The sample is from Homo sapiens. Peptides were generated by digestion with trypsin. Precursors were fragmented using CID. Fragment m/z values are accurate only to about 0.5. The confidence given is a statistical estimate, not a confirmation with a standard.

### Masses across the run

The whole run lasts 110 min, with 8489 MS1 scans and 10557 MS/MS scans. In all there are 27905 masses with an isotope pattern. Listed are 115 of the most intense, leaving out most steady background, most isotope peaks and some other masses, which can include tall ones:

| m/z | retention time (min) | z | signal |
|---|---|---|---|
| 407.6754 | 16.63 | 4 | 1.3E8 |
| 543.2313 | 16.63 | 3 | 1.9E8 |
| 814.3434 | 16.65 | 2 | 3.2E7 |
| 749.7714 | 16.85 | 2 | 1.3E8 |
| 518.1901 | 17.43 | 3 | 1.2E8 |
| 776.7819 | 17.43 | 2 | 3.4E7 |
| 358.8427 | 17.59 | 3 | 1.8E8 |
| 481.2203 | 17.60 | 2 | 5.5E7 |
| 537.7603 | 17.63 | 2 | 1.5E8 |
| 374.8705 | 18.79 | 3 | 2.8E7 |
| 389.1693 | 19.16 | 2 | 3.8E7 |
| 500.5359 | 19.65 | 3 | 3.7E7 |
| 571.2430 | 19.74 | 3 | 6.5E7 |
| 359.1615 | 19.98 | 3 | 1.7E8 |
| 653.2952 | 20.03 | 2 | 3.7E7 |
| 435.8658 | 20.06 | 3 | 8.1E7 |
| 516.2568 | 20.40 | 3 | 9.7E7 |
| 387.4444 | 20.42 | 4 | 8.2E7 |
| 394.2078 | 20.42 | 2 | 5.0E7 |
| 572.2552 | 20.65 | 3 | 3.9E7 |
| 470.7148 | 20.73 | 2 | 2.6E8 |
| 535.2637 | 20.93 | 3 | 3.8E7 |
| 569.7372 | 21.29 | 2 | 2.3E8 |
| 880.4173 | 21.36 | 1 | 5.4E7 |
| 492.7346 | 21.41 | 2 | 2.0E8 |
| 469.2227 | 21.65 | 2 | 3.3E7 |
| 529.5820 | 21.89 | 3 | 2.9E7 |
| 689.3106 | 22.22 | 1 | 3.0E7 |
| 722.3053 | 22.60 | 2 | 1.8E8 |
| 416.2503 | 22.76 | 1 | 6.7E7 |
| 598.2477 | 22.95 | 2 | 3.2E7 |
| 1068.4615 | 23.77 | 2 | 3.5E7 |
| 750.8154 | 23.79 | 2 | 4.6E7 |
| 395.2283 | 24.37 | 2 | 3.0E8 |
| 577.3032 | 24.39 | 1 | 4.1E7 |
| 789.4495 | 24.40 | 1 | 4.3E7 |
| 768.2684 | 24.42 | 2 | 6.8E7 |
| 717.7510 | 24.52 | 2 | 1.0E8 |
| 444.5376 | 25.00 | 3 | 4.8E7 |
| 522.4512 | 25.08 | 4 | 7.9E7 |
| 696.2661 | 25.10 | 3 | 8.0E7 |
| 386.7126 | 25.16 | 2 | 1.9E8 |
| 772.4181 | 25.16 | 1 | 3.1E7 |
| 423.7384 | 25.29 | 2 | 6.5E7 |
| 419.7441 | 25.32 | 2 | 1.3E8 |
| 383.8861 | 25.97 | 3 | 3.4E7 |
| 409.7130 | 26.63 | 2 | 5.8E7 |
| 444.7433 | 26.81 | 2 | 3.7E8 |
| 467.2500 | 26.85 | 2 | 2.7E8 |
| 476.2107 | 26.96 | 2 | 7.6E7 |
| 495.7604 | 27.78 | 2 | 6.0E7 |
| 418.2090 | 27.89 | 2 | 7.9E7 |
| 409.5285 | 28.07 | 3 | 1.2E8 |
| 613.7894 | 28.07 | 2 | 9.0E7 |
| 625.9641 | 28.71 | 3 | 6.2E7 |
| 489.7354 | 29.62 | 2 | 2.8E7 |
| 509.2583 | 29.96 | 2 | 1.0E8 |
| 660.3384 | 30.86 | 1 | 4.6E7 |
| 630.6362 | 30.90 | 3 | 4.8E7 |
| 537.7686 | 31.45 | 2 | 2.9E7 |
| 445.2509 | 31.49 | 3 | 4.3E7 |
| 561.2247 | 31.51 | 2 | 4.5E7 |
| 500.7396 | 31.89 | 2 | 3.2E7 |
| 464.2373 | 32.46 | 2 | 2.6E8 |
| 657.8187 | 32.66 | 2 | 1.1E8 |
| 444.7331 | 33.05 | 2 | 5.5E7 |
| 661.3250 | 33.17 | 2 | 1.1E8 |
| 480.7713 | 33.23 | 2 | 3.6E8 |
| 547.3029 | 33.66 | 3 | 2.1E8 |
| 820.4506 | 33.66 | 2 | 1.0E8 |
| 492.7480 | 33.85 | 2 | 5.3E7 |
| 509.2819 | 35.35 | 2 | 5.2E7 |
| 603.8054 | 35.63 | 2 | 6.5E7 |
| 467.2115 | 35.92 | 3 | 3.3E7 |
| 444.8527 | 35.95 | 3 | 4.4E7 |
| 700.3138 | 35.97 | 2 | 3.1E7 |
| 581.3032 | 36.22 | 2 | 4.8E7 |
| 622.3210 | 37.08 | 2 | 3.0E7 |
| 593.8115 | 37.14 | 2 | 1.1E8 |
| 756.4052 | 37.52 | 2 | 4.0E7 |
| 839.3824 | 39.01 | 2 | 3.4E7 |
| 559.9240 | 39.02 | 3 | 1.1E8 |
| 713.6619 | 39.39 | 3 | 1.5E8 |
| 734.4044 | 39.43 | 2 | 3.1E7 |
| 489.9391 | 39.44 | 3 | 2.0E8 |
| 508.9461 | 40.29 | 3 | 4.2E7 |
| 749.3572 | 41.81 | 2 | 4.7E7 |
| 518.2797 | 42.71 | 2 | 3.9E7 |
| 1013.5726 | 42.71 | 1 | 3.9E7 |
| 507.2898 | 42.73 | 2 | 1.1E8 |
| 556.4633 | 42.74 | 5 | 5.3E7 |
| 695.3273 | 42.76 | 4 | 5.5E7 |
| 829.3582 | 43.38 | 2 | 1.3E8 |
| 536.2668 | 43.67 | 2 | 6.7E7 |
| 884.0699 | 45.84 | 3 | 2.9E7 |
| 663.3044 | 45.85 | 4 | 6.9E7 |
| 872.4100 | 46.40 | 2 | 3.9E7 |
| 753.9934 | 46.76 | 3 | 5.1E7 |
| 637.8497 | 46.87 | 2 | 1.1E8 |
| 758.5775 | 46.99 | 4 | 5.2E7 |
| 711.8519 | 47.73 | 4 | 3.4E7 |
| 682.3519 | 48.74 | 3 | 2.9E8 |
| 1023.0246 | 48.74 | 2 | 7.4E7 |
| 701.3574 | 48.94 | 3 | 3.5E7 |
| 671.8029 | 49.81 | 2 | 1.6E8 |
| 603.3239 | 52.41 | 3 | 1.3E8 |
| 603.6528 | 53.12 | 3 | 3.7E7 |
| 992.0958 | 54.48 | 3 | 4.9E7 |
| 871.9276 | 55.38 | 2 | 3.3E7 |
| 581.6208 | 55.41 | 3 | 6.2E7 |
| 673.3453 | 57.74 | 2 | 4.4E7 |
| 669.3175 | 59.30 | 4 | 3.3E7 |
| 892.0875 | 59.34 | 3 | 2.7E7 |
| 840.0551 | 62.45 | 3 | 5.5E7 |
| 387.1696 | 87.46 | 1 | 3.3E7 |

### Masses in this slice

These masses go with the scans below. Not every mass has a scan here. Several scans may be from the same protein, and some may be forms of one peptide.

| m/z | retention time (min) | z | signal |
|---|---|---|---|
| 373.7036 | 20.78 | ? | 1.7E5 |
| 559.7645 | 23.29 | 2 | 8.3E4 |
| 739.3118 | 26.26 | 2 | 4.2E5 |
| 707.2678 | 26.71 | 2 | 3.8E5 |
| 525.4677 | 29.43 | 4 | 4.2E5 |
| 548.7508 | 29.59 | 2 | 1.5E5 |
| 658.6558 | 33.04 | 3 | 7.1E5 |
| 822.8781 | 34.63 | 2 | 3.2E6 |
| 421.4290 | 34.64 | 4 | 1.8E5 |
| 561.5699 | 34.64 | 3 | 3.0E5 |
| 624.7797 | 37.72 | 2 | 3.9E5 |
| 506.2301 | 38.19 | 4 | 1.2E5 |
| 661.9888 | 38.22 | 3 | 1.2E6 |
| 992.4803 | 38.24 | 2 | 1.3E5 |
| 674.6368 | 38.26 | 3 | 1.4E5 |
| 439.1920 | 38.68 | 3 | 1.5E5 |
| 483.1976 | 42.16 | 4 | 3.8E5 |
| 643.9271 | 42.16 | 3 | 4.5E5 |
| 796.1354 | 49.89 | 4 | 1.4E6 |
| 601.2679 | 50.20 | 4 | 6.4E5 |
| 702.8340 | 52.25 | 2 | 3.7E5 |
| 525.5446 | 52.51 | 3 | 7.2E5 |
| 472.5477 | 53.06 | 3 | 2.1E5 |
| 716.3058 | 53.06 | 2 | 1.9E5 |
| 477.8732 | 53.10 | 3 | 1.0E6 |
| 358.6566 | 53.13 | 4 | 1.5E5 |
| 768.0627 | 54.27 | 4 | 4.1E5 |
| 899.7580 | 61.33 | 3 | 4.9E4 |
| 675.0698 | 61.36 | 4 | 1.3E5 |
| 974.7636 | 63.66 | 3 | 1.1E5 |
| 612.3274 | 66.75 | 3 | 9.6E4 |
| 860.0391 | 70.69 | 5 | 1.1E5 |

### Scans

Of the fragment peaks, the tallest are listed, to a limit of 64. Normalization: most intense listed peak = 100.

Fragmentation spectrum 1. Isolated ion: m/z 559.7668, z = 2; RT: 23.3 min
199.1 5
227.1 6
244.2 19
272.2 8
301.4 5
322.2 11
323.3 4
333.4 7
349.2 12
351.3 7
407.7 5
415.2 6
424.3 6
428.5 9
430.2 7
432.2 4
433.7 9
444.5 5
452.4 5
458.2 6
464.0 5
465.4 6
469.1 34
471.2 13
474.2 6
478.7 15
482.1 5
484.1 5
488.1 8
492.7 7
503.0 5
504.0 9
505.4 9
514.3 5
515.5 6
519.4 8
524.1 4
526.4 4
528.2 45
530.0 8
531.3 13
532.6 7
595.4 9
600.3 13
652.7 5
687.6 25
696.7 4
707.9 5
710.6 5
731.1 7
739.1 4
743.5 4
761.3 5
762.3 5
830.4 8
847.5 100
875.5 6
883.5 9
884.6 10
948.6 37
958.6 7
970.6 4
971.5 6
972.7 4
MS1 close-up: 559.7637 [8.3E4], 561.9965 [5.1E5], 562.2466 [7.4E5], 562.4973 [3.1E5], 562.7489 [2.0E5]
Interpretation: [+57.0215]-ITC[+57.0215]SGDALPK
Confidence: 65%
Protein: Immunoglobulin lambda variable 3-25 (IGLV3-25, P01717) (or a close relative), if the peptide is right
Peaks accounted for: 428.5 y4; 600.3 y6; 687.6 y7; 847.5 y8; 948.6 y9; 272.2 b2; 432.2 b3; 519.4 b4; 762.3 b7; 875.5 b8; 526.4 y5-NH3; 830.4 y8-NH3; 244.2 y2 or a2

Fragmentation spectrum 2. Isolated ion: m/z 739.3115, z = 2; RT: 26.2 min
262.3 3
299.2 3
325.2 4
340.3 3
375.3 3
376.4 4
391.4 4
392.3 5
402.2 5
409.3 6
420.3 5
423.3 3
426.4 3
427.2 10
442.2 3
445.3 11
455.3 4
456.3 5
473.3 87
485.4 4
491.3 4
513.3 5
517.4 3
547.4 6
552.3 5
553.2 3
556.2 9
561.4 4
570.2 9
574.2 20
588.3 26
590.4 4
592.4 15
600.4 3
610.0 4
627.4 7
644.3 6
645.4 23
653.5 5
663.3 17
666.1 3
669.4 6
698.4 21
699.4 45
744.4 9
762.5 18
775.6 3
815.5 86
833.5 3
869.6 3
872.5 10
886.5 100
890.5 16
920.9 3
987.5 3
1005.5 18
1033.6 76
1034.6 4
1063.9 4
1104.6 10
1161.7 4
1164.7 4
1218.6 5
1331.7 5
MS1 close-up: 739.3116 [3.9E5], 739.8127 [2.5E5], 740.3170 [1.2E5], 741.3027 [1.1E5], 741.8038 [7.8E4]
Interpretation: GDSGGAFAVQDPNDK
Confidence: 99%
Protein: Complement C1s subcomponent (C1S, P09871)
Peaks accounted for: 262.3 y2; 376.4 y3; 473.3 y4; 588.3 y5; 815.5 y7; 886.5 y8; 1033.6 y9; 517.4 y9++; 1104.6 y10; 1161.7 y11; 610.0 y12++; 653.5 y13++; 445.3 b6; 592.4 b7; 663.3 b8; 762.5 b9; 890.5 b10; 1005.5 b11; 1331.7 b14; 455.3 y4-H2O; 456.3 y4-NH3; 698.4 y6-H2O; 699.4 y6-NH3; 869.6 y8-NH3; 299.2 b4-H2O; 427.2 b6-H2O; 574.2 b7-H2O; 645.4 b8-H2O; 744.4 b9-H2O; 872.5 b10-H2O; 987.5 b11-H2O; 1034.6 y9 M+1

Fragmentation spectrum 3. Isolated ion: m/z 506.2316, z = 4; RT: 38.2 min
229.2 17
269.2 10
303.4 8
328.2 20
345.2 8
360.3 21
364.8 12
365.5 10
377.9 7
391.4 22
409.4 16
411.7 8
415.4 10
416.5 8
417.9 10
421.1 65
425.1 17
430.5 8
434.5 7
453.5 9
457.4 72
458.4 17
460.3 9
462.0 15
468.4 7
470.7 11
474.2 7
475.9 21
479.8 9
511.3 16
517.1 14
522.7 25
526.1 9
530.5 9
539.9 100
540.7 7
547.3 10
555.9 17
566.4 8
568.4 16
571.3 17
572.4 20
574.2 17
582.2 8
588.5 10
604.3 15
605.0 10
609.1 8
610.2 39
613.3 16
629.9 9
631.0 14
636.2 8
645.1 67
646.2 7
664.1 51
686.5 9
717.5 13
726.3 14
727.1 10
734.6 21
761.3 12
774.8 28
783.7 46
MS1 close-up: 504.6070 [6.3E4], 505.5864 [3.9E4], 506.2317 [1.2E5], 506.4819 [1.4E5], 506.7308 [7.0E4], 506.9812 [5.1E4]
Interpretation: GHLFLQTDQPIYNPGQR and a calcium ion in place of two protons (+37.947 Da), position not fixed by the fragments
Confidence: 90%
Protein: Complement C4-B (C4B, P0C0L5) (or a close relative)
Peaks accounted for: 303.4 y2; 360.3 y3; 457.4 y4; 571.3 y5; 734.6 y6; 613.3 y10++; 664.1 y11++; 568.4 b5; 475.9 b8++; 539.9 b9++; 588.5 b10++; 645.1 b11++; 783.7 b13++; 458.4 y4 M+1

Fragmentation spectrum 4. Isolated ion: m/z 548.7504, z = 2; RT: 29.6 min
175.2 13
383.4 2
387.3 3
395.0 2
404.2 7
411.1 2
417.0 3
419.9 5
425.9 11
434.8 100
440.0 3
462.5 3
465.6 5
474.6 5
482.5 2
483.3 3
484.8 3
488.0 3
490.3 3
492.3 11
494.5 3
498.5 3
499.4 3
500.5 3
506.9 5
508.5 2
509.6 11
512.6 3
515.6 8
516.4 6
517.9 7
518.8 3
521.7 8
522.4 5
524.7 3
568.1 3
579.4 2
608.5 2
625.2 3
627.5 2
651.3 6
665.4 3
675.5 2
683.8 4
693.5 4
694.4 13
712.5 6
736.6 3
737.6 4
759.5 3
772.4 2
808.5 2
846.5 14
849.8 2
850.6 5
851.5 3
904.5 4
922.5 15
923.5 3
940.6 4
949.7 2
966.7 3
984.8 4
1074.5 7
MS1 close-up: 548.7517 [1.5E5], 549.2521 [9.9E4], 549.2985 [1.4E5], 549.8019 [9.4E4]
Interpretation: IDSLLENDR with a sodium ion in place of a proton (+21.982 Da); the site is not settled
Confidence: 90%
Protein: Clusterin (CLU, P10909)
Peaks accounted for: 175.2 y1; 404.2 y3; 759.5 y6; 846.5 y7; 492.3 y8++; 693.5 b6; 922.5 b8; 387.3 y3-NH3; 904.5 b8-H2O; 665.4 a6; 923.5 b8 M+1

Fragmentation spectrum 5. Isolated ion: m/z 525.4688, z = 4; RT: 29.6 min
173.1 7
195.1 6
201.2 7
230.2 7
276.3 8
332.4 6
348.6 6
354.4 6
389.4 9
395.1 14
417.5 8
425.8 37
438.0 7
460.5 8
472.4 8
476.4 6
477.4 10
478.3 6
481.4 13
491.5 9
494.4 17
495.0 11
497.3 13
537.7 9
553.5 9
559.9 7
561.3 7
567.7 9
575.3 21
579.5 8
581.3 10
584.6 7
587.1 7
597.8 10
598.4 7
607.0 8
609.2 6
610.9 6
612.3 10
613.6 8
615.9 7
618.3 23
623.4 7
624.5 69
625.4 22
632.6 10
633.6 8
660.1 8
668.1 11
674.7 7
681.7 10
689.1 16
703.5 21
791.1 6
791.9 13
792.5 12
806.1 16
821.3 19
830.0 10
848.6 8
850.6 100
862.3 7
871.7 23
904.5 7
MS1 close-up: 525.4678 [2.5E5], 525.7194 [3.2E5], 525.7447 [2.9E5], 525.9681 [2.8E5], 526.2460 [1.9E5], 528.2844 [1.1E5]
Interpretation: TQPNLDNC[+57.0215]PFHDQPHLK and a calcium ion in place of two protons (+37.947 Da), position not fixed by the fragments
Confidence: 40%
Protein: Cystatin-C (CST3, P01034), if the peptide is right
Peaks accounted for: 494.4 y4; 559.9 y9++; 830.0 y13++; 230.2 b2; 821.3 b7; 491.5 b8++; 681.7 b11++; 476.4 y4-H2O

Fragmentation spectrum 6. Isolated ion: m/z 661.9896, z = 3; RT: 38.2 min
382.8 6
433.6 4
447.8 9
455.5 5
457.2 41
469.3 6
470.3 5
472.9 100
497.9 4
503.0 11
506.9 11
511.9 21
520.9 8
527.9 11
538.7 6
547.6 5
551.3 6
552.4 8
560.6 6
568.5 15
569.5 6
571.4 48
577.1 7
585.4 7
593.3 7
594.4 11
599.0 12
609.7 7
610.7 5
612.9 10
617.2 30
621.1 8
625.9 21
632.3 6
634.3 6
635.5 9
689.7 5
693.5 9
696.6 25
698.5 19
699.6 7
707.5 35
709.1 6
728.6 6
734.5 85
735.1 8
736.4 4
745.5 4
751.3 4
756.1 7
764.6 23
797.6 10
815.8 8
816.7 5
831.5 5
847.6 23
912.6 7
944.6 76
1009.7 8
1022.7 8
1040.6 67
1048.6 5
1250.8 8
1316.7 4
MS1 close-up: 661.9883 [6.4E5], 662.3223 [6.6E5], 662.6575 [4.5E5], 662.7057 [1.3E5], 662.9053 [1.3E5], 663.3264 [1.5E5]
Relative to scan 3, this peptide measures about 37.95 Da lighter. The peaks in common include that scan's b5, y5 and y6. Moved by the same mass, divided by the ion's charge: that scan's b9++ to 520.9, b11++ to 625.9, b13++ to 764.6, y10++ to 594.4.
Interpretation: GHLFLQTDQPIYNPGQR
Confidence: 99%
Protein: Complement C4-B (C4B, P0C0L5) (or a close relative)
Peaks accounted for: 571.4 y5; 734.5 y6; 847.6 y7; 944.6 y8; 472.9 y8++; 594.4 y10++; 709.1 y12++; 455.5 b4; 568.5 b5; 696.6 b6; 797.6 b7; 912.6 b8; 1040.6 b9; 520.9 b9++; 1250.8 b11; 625.9 b11++; 707.5 b12++; 764.6 b13++; 585.4 y10-H2O++; 447.8 b8-H2O++; 1022.7 b9-H2O; 511.9 b9-H2O++; 617.2 b11-H2O++; 698.5 b12-H2O++

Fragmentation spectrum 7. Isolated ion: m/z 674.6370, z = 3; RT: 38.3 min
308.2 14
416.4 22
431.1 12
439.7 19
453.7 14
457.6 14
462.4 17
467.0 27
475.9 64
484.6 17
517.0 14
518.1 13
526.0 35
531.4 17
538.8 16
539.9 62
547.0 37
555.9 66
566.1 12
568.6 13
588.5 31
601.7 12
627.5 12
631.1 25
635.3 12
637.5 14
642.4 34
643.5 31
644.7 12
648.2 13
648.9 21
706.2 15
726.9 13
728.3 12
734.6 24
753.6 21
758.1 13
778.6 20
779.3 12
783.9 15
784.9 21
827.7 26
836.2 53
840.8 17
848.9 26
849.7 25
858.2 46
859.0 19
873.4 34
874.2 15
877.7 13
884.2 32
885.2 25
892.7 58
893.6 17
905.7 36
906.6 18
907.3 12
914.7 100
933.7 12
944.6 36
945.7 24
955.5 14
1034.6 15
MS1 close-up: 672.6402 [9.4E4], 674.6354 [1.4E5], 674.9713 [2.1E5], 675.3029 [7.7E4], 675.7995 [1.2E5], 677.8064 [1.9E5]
The same neutral mass as scan 3, at another charge and at about the same time. Shared peaks include scan 3's b8++, b9++, b10++ and b11++.
Interpretation: GHLFLQTDQPIYNPGQR + a calcium ion in place of two protons (+37.947 Da) (site open)
Confidence: 90%
Protein: Complement C4-B (C4B, P0C0L5) (or a close relative)
Peaks accounted for: 944.6 y8; 858.2 y14++; 914.7 y15++; 308.2 b3; 475.9 b8++; 539.9 b9++; 588.5 b10++; 644.7 b11++; 945.7 y8 M+1

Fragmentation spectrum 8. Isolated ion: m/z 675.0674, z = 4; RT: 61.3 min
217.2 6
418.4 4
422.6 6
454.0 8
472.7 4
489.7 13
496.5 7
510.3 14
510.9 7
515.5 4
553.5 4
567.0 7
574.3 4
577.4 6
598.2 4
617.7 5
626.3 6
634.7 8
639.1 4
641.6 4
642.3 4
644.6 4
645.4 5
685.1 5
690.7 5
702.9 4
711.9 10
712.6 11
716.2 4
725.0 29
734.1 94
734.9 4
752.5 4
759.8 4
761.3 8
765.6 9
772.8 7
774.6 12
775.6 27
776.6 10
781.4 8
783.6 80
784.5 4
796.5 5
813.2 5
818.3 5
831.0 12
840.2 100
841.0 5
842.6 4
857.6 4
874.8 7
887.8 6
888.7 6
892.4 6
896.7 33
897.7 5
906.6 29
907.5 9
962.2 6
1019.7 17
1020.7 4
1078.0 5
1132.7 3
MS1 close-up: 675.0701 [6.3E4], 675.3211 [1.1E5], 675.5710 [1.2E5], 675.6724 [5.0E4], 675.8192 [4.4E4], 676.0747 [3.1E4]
Interpretation: FNRPFLMIIVPTDTQNIFFMSK + a calcium ion in place of two protons (+37.947 Da) (site open)
Confidence: 90%
Protein: Alpha-1-antichymotrypsin (SERPINA3, P01011)
Peaks accounted for: 734.1 y12++; 783.6 y13++; 840.2 y14++; 896.7 y15++; 962.2 y16++; 418.4 b3; 515.5 b4; 775.6 b6; 454.0 b7++; 1019.7 b8; 510.3 b8++; 1132.7 b9; 842.6 b14++; 217.2 y2-NH3; 725.0 y12-H2O++; 774.6 y13-H2O++; 831.0 y14-H2O++; 906.6 b7 or b15++; 776.6 b6 M+1; 1020.7 b8 M+1

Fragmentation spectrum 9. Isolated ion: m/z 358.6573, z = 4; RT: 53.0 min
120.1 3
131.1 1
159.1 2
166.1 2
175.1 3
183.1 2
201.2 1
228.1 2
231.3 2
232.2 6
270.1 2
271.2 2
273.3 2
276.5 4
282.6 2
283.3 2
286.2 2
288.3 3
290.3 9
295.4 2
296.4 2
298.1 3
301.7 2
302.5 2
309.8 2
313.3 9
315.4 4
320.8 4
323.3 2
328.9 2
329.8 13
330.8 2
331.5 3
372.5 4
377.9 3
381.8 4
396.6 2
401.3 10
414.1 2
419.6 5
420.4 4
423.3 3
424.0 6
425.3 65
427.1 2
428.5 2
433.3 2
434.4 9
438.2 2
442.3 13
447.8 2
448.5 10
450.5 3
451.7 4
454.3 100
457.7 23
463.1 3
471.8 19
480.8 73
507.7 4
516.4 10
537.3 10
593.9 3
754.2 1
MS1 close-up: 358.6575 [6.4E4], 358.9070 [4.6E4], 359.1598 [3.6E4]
Interpretation: ASSIIDELFQDR with a calcium ion in place of two protons (+37.947 Da); the site is not settled
Confidence: 90%
Protein: Clusterin (CLU, P10909)
Peaks accounted for: 175.1 y1; 290.3 y2; 480.8 y7++; 537.3 y8++; 593.9 y9++; 313.3 b6++; 434.4 b8++; 507.7 b9++; 471.8 y7-H2O++; 228.1 b3-H2O; 454.3 b5-H2O; 425.3 b8-H2O++; 120.1 immonium F

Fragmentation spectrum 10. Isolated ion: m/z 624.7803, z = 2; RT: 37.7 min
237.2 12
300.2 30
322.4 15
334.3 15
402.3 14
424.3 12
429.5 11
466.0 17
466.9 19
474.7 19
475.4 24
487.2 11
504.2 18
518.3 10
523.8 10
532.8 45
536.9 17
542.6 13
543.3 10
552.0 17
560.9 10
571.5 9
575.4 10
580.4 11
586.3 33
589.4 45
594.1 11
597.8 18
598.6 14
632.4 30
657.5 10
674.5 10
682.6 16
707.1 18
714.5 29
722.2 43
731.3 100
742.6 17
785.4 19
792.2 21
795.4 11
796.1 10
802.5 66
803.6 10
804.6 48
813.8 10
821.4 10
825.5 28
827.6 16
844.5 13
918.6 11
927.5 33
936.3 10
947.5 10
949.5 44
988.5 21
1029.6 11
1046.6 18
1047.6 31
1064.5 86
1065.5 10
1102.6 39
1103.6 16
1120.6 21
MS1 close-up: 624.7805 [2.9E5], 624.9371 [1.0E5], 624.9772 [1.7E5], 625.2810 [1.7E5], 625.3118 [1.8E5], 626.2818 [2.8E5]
Interpretation: ALDFAVGEYNK with a sodium ion in place of a proton (+21.982 Da) (unlocalised)
Confidence: 90%
Protein: Cystatin-C (CST3, P01034)
Peaks accounted for: 424.3 y3; 575.4 y4; 632.4 y5; 731.3 y6; 802.5 y7; 949.5 y8; 475.4 y8++; 1064.5 y9; 532.8 y9++; 589.4 y10++; 300.2 b3; 518.3 b5; 674.5 b7; 825.5 b8; 988.5 b9; 1102.6 b10; 785.4 y7-NH3; 803.6 y7 M+1; 1065.5 y9 M+1; 1103.6 b10 M+1

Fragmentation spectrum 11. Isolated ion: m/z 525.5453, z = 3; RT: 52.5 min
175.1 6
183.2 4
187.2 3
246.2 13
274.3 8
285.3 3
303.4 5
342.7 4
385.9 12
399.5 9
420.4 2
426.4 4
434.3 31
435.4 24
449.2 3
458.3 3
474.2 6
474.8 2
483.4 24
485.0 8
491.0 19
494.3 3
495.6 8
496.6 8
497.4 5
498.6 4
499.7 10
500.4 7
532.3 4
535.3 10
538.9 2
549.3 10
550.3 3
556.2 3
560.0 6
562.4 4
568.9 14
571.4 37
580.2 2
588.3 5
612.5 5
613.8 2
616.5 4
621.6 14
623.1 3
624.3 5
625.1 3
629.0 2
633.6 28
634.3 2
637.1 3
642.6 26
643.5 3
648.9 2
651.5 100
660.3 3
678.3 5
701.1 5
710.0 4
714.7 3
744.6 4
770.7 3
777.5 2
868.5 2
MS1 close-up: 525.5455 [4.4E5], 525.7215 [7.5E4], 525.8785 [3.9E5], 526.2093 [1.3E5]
Interpretation: SWFEPLVEDMQR + a calcium ion in place of two protons (+37.947 Da) (site open)
Confidence: 90%
Protein: Apolipoprotein E (APOE, P02649)
Peaks accounted for: 175.1 y1; 303.4 y2; 434.3 y3; 549.3 y4; 678.3 y5; 777.5 y6; 494.3 y8++; 651.5 y10++; 274.3 b2; 588.3 b4; 571.4 b9++; 285.3 y2-H2O; 532.3 y4-NH3; 568.9 y9-H2O++; 642.6 y10-H2O++; 246.2 a2; 550.3 y4 M+1

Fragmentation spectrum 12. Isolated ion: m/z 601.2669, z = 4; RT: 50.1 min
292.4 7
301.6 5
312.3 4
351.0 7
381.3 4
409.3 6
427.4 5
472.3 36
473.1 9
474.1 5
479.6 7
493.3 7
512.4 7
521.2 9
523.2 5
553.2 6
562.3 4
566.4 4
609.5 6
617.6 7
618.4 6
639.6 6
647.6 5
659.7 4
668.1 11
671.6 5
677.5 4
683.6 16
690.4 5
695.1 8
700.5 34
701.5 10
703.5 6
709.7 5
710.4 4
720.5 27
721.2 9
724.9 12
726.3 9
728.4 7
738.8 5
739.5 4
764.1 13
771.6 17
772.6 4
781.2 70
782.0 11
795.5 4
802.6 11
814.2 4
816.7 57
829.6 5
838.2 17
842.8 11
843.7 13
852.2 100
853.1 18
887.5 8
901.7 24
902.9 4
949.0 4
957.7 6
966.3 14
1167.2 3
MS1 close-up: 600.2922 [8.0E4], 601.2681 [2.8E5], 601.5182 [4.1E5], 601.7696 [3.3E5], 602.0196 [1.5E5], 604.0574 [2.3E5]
Interpretation: unassigned

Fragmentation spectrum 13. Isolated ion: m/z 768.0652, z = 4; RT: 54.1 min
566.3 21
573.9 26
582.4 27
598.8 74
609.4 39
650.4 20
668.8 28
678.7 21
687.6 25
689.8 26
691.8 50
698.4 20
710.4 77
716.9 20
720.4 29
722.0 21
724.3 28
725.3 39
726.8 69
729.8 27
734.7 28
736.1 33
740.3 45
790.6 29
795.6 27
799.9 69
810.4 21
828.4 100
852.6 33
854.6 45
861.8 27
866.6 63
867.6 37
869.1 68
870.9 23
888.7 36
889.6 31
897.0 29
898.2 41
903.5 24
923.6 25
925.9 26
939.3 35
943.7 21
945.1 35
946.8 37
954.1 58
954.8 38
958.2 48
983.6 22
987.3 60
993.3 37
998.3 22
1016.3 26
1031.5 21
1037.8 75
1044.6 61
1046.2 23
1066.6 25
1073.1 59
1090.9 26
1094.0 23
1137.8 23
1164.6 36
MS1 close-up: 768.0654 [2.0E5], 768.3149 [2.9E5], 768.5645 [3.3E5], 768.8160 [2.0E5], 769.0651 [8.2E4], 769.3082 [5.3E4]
Interpretation: TAGTSGC[+57.0215]SKESLAYSESEWGPSLDDYDR with an M+1 precursor
Confidence: 45%
Protein: Serine/threonine-protein kinase PAK 5 (PAK5, Q9P286), if the peptide is right
Peaks accounted for: 720.4 y12++; 828.4 y14++; 1066.6 b11; 923.6 b18++; 1016.3 b19++; 698.4 b14-H2O++

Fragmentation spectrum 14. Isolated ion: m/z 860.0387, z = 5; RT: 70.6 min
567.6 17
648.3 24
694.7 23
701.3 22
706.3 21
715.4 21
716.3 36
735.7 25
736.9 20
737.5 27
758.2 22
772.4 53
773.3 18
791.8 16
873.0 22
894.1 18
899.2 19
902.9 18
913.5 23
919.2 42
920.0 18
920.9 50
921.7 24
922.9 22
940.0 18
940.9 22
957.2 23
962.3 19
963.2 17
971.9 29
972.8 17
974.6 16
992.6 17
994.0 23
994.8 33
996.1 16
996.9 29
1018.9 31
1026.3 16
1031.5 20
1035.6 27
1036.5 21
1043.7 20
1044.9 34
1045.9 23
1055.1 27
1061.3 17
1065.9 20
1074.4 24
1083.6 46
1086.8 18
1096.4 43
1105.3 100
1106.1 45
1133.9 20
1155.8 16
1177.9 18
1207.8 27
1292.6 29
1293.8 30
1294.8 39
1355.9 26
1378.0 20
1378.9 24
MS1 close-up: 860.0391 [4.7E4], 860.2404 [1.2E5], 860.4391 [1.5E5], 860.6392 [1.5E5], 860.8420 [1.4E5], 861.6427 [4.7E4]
Interpretation: LLSHC[+57.0215]LLVTLAAHLPAEFTPAVHASLDKFLASVSTVLTSK with a calcium ion in place of two protons (+37.947 Da) (unlocalised)
Confidence: 40%
Protein: Hemoglobin subunit alpha (HBA1, P69905) (or a close relative), if the peptide is right
Peaks accounted for: 648.3 y6; 992.6 y10; 1105.3 y21++; 1155.8 y22++; 1293.8 y24++; 1378.0 y26++; 919.2 y26+++; 1292.6 b12; 772.4 b14++; 920.9 b17++; 1044.9 b19++; 974.6 y10-H2O

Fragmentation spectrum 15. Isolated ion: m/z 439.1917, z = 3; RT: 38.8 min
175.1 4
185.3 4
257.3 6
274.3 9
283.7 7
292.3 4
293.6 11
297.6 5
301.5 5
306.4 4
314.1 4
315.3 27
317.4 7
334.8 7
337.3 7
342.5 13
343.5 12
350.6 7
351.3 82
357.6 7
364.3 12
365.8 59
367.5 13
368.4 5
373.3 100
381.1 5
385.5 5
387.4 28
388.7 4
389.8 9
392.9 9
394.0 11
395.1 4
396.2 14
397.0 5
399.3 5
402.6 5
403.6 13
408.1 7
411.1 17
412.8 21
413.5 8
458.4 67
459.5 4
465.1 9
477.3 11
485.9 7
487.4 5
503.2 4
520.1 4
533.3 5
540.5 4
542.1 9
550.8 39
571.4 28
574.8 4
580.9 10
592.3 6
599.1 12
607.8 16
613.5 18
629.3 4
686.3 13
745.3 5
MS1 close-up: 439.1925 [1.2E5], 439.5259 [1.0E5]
Interpretation: TNFDNDIALVR with a calcium ion in place of two protons (+37.947 Da) (unlocalised)
Confidence: 90%
Protein: Complement C1s subcomponent (C1S, P09871)
Peaks accounted for: 175.1 y1; 274.3 y2; 387.4 y3; 458.4 y4; 477.3 y8++; 550.8 y9++; 607.8 y10++; 745.3 b6; 373.3 b6++; 465.1 b8++; 257.3 y2-NH3; 364.3 b6-H2O++; 571.4 y5 or b10++; 459.5 y4 M+1

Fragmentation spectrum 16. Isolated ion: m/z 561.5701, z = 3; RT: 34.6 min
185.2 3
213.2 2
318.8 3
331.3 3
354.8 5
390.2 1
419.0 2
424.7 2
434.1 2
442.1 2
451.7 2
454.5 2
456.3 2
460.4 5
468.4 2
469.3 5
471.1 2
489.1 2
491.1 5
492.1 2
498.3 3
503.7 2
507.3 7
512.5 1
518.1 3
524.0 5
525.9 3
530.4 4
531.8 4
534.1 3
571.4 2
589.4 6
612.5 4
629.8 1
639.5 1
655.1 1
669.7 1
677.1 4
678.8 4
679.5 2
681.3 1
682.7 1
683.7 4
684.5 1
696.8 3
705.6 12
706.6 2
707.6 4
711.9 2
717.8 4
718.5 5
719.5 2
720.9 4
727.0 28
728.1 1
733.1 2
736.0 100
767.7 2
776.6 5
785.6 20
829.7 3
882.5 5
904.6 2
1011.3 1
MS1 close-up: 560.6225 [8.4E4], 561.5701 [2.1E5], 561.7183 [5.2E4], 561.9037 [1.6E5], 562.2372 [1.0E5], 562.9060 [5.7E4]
Interpretation: LVGGPMDASVEEEGVR, carrying a calcium ion in place of two protons (+37.947 Da) at an undetermined site
Confidence: 90%
Protein: Cystatin-C (CST3, P01034)
Peaks accounted for: 331.3 y3; 460.4 y4; 589.4 y5; 718.5 y6; 904.6 y8; 678.8 y12++; 707.6 y13++; 736.0 y14++; 785.6 y15++; 612.5 b12++; 677.1 b13++; 705.6 b14++; 571.4 y5-H2O; 727.0 y14-H2O++; 185.2 a2; 719.5 y6 M+1

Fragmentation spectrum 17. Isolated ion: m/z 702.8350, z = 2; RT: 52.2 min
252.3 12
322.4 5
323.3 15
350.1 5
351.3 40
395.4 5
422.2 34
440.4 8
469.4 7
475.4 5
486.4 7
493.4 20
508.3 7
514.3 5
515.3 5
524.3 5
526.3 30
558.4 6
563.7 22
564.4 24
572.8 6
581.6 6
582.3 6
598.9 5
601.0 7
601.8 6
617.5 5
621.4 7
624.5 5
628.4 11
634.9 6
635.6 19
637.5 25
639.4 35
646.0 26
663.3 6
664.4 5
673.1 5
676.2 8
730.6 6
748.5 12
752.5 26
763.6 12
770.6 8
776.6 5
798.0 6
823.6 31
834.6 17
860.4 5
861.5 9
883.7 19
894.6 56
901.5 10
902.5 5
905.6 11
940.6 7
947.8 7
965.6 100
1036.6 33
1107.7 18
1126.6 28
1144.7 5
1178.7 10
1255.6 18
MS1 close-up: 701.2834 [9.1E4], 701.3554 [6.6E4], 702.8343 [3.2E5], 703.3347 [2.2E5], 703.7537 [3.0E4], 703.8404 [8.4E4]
Interpretation: EPAAAAAALLGGEEI with a sodium ion in place of a proton (+21.982 Da) (unlocalised)
Confidence: 90%
Protein: Dickkopf-related protein 3 (DKK3, Q9UBP4)
Peaks accounted for: 469.4 y4; 526.3 y5; 639.4 y6; 752.5 y7; 823.6 y8; 894.6 y9; 965.6 y10; 1036.6 y11; 1107.7 y12; 1178.7 y13; 440.4 b5; 582.3 b7; 1144.7 b13; 508.3 y5-H2O; 621.4 y6-H2O; 351.3 b4-H2O; 422.2 b5-H2O; 493.4 b6-H2O; 564.4 b7-H2O; 748.5 b9-H2O; 861.5 b10-H2O; 1126.6 b13-H2O; 1255.6 b14-H2O

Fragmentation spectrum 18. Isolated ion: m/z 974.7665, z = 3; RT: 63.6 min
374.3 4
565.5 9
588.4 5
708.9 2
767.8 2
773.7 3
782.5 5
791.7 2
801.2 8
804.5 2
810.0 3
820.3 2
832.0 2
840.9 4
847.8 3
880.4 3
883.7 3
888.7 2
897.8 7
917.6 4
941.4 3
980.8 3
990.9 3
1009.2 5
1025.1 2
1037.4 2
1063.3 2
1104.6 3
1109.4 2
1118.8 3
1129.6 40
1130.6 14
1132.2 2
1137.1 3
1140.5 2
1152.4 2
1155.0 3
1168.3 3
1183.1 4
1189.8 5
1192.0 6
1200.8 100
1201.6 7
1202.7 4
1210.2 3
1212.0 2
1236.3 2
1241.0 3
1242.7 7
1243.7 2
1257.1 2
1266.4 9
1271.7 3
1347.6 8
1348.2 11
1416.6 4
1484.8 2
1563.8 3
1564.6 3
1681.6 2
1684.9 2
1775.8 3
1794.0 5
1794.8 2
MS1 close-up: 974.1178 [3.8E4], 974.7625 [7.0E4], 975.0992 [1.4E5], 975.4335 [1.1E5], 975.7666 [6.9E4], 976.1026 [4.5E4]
Interpretation: EVYMPSSIFQDDFVIPDISEPGTWK, carrying a sodium ion in place of a proton (+21.982 Da) at an undetermined site
Confidence: 40%
Protein: Complement C4-B (C4B, P0C0L5) (or a close relative), if the peptide is right
Peaks accounted for: 588.4 y5; 804.5 y7; 917.6 y8; 1129.6 y10; 565.5 y10++; 1242.7 y11; 1200.8 y21++; 1266.4 y22++; 1347.6 y23++; 1794.0 b15; 1168.3 b20++; 374.3 b3-H2O; 1416.6 b12-H2O; 708.9 b12-H2O++; 1563.8 b13-H2O; 782.5 b13-H2O++; 832.0 b14-H2O++; 1130.6 y10 M+1; 1243.7 y11 M+1

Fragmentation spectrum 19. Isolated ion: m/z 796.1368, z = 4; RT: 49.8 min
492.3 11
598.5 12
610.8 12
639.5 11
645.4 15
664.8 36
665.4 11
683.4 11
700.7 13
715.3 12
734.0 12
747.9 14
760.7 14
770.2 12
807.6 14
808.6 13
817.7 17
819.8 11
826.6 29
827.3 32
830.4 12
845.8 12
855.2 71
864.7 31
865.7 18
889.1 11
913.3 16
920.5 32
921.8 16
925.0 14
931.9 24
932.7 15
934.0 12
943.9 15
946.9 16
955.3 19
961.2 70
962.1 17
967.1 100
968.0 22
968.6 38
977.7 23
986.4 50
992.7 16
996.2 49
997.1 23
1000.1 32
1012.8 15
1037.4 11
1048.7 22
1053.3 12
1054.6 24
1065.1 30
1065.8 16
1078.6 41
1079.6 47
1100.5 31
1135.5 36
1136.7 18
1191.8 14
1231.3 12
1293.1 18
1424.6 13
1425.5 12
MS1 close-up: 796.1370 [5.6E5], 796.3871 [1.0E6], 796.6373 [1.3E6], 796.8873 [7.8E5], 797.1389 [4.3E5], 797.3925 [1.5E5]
Interpretation: no confident match

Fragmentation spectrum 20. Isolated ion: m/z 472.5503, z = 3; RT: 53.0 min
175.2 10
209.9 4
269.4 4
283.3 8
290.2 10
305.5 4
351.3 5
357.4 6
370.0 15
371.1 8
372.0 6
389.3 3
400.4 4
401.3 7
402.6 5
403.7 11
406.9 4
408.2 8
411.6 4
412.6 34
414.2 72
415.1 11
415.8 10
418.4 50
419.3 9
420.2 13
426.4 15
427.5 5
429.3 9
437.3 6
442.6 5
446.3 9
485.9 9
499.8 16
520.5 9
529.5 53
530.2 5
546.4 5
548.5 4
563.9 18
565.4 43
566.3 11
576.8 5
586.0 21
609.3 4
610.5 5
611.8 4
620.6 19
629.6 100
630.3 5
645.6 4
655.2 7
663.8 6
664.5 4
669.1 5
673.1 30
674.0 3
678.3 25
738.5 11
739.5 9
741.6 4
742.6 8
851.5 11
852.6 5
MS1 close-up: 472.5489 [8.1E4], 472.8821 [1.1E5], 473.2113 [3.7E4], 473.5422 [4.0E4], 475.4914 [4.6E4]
Compared with scan 9, this peptide measures about 15.97 Da lighter. Shared peaks include that scan's y1 and y2. Moved by the same mass, divided by the ion's charge: that scan's b8++ to 426.4, b9++ to 499.8, y8++ to 529.5, y9++ to 586.0.
Interpretation: ASSIIDELFQDR + a sodium ion in place of a proton (+21.982 Da) (site open)
Confidence: 90%
Protein: Clusterin (CLU, P10909)
Peaks accounted for: 175.2 y1; 290.2 y2; 418.4 y3; 565.4 y4; 283.3 y4++; 529.5 y8++; 586.0 y9++; 629.6 y10++; 673.1 y11++; 738.5 b7; 370.0 b7++; 851.5 b8; 426.4 b8++; 499.8 b9++; 563.9 b10++; 401.3 y3-NH3; 520.5 y8-H2O++; 419.3 y3 M+1; 566.3 y4 M+1; 852.6 b8 M+1

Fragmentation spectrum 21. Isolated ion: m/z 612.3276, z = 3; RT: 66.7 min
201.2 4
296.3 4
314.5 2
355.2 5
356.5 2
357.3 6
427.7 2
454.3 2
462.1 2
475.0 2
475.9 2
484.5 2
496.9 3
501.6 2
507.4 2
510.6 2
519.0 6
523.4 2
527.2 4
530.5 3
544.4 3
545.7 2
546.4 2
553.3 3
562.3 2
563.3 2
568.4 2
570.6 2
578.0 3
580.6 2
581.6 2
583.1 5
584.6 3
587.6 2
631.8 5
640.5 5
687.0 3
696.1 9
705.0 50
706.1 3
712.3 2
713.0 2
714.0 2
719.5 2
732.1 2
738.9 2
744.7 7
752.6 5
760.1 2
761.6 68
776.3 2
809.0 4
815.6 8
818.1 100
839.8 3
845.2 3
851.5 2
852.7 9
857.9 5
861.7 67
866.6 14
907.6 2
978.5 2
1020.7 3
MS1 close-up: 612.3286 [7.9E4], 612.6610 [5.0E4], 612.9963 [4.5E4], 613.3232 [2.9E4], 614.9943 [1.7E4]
Interpretation: LSLLEELSLAENQLLK with a sodium ion in place of a proton (+21.982 Da); the site is not settled
Confidence: 90%
Protein: Mimecan (OGN, P20774)
Peaks accounted for: 744.7 y6; 815.6 y7; 705.0 y12++; 761.6 y13++; 818.1 y14++; 861.7 y15++; 201.2 b2; 907.6 b8; 454.3 b8++; 1020.7 b9; 845.2 b15++; 484.5 y4-NH3; 696.1 y12-H2O++; 852.7 y15-H2O++; 296.3 b3-H2O

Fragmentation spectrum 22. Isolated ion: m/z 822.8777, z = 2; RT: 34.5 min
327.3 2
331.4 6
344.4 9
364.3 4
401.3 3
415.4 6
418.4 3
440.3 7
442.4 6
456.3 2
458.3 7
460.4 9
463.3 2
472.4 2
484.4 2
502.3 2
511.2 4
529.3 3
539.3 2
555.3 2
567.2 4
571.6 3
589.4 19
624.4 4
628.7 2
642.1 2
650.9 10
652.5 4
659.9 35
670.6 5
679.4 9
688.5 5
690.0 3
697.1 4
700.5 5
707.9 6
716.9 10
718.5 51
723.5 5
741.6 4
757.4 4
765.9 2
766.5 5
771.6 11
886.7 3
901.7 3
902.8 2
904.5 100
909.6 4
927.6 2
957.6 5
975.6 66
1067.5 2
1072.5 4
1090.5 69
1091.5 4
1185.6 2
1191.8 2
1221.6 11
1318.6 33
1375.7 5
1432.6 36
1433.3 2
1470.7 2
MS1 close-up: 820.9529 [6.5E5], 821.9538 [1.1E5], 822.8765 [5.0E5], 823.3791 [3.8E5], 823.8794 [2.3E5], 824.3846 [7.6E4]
Against scan 16, this peptide measures about 37.95 Da lighter. Recurring here: that scan's y3, y4, y5, y6 and y8. Shifted by that mass, divided by the ion's charge: that scan's y12++ to 659.9, y13++ to 688.5, y14++ to 716.9, y15++ to 766.5.
Interpretation: LVGGPMDASVEEEGVR
Confidence: 99%
Protein: Cystatin-C (CST3, P01034)
Peaks accounted for: 331.4 y3; 460.4 y4; 589.4 y5; 718.5 y6; 904.5 y8; 975.6 y9; 1090.5 y10; 1221.6 y11; 1318.6 y12; 659.9 y12++; 1375.7 y13; 688.5 y13++; 1432.6 y14; 716.9 y14++; 766.5 y15++; 327.3 b4; 555.3 b6; 741.6 b8; 927.6 b10; 1185.6 b12; 1470.7 b15; 442.4 y4-H2O; 700.5 y6-H2O; 957.6 y9-H2O; 1072.5 y10-H2O; 650.9 y12-H2O++; 679.4 y13-H2O++; 652.5 b7-H2O; 723.5 b8-H2O; 909.6 b10-H2O; 1091.5 y10 M+1

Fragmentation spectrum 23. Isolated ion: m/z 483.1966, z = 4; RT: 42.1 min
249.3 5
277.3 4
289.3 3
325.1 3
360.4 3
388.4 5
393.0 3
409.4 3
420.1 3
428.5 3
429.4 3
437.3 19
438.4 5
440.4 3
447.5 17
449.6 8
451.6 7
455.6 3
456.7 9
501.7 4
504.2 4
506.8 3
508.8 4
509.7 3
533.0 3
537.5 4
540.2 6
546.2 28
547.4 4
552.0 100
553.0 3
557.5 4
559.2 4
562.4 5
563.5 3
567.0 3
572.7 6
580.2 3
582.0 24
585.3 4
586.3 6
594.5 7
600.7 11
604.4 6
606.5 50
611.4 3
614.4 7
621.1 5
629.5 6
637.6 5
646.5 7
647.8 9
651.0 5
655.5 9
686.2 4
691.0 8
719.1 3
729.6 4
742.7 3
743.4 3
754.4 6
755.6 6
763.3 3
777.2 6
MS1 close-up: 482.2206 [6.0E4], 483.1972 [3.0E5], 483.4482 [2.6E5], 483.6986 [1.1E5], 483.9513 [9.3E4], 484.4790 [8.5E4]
Interpretation: LYGSEAFATDFQDSAAAK with a calcium ion in place of two protons (+37.947 Da); the site is not settled
Confidence: 90%
Protein: Alpha-1-antichymotrypsin (SERPINA3, P01011)
Peaks accounted for: 447.5 y5; 546.2 y10++; 582.0 y11++; 655.5 y12++; 691.0 y13++; 277.3 b2

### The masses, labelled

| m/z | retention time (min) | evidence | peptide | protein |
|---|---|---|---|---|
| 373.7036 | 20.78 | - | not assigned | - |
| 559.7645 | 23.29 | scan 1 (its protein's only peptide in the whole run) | [+57.0215]-ITC[+57.0215]SGDALPK (uncertain) | IGLV3-25 (or a close relative), if the peptide is right (rests on one peptide) |
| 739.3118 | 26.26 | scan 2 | GDSGGAFAVQDPNDK | C1S |
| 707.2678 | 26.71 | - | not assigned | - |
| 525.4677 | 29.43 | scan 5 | TQPNLDNC[+57.0215]PFHDQPHLK with a calcium ion in place of two protons (+37.947 Da) (unlocalised) (only a guess) | CST3, if the peptide is right |
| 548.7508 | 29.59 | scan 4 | IDSLLENDR plus a sodium ion in place of a proton (+21.982 Da), site not determined | CLU |
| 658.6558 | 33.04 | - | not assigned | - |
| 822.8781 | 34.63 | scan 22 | LVGGPMDASVEEEGVR | CST3 |
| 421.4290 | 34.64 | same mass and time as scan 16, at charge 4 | LVGGPMDASVEEEGVR plus a calcium ion in place of two protons (+37.947 Da), site not determined | CST3 |
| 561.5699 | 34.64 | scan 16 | LVGGPMDASVEEEGVR with a calcium ion in place of two protons (+37.947 Da) (unlocalised) | CST3 |
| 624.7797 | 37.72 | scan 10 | ALDFAVGEYNK with a sodium ion in place of a proton (+21.982 Da); the site is not settled | CST3 |
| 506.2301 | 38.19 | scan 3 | GHLFLQTDQPIYNPGQR and a calcium ion in place of two protons (+37.947 Da), position not fixed by the fragments | C4B (or a close relative) |
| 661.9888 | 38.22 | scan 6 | GHLFLQTDQPIYNPGQR | C4B (or a close relative) |
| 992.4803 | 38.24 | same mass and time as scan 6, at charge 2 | GHLFLQTDQPIYNPGQR | C4B (or a close relative) |
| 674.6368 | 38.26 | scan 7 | GHLFLQTDQPIYNPGQR plus a calcium ion in place of two protons (+37.947 Da), site not determined | C4B (or a close relative) |
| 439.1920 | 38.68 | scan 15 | TNFDNDIALVR, carrying a calcium ion in place of two protons (+37.947 Da) at an undetermined site | C1S |
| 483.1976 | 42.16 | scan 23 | LYGSEAFATDFQDSAAAK + a calcium ion in place of two protons (+37.947 Da) (site open) | SERPINA3 |
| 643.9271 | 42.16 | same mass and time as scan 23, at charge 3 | LYGSEAFATDFQDSAAAK with a calcium ion in place of two protons (+37.947 Da); the site is not settled | SERPINA3 |
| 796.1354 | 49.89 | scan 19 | not assigned | - |
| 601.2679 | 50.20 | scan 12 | not assigned | - |
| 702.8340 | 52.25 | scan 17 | EPAAAAAALLGGEEI with a sodium ion in place of a proton (+21.982 Da); the site is not settled | DKK3 |
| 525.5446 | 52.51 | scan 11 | SWFEPLVEDMQR + a calcium ion in place of two protons (+37.947 Da) (site open) | APOE |
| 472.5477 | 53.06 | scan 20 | ASSIIDELFQDR and a sodium ion in place of a proton (+21.982 Da), position not fixed by the fragments | CLU |
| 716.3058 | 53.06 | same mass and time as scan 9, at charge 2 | ASSIIDELFQDR and a calcium ion in place of two protons (+37.947 Da), position not fixed by the fragments | CLU |
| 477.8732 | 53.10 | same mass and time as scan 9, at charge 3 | ASSIIDELFQDR with a calcium ion in place of two protons (+37.947 Da) (unlocalised) | CLU |
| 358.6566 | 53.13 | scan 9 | ASSIIDELFQDR, carrying a calcium ion in place of two protons (+37.947 Da) at an undetermined site | CLU |
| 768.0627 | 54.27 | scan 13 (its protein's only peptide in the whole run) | TAGTSGC[+57.0215]SKESLAYSESEWGPSLDDYDR with an M+1 precursor (only a guess) | PAK5, if the peptide is right (rests on one peptide) |
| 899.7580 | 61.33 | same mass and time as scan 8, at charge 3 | FNRPFLMIIVPTDTQNIFFMSK with a calcium ion in place of two protons (+37.947 Da); the site is not settled | SERPINA3 |
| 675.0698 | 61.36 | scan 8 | FNRPFLMIIVPTDTQNIFFMSK with a calcium ion in place of two protons (+37.947 Da) (unlocalised) | SERPINA3 |
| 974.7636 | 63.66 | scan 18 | EVYMPSSIFQDDFVIPDISEPGTWK + a sodium ion in place of a proton (+21.982 Da) (site open) (only a guess) | C4B (or a close relative), if the peptide is right |
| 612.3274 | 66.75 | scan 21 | LSLLEELSLAENQLLK + a sodium ion in place of a proton (+21.982 Da) (site open) | OGN |
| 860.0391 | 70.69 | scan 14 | LLSHC[+57.0215]LLVTLAAHLPAEFTPAVHASLDKFLASVSTVLTSK, carrying a calcium ion in place of two protons (+37.947 Da) at an undetermined site (only a guess) | HBA1 (or a close relative), if the peptide is right |

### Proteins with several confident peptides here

- Scans 2 and 15: 2 peptides of Complement C1s subcomponent (C1S, P09871). These scans cover residues 524-534 and 630-644 of its 688 residues.
- Scans 4, 9 and 20: 2 peptides of Clusterin (CLU, P10909). These scans cover residues 159-167 and 183-194 of its 449 residues.
- Scans 8 and 23: 2 peptides of Alpha-1-antichymotrypsin (SERPINA3, P01011). These scans cover residues 160-177 and 395-416 of its 423 residues.
- Scans 10, 16 and 22: 2 peptides of Cystatin-C (CST3, P01034). These scans cover residues 35-50 and 52-62 of its 146 residues. Scan 5 may belong here too.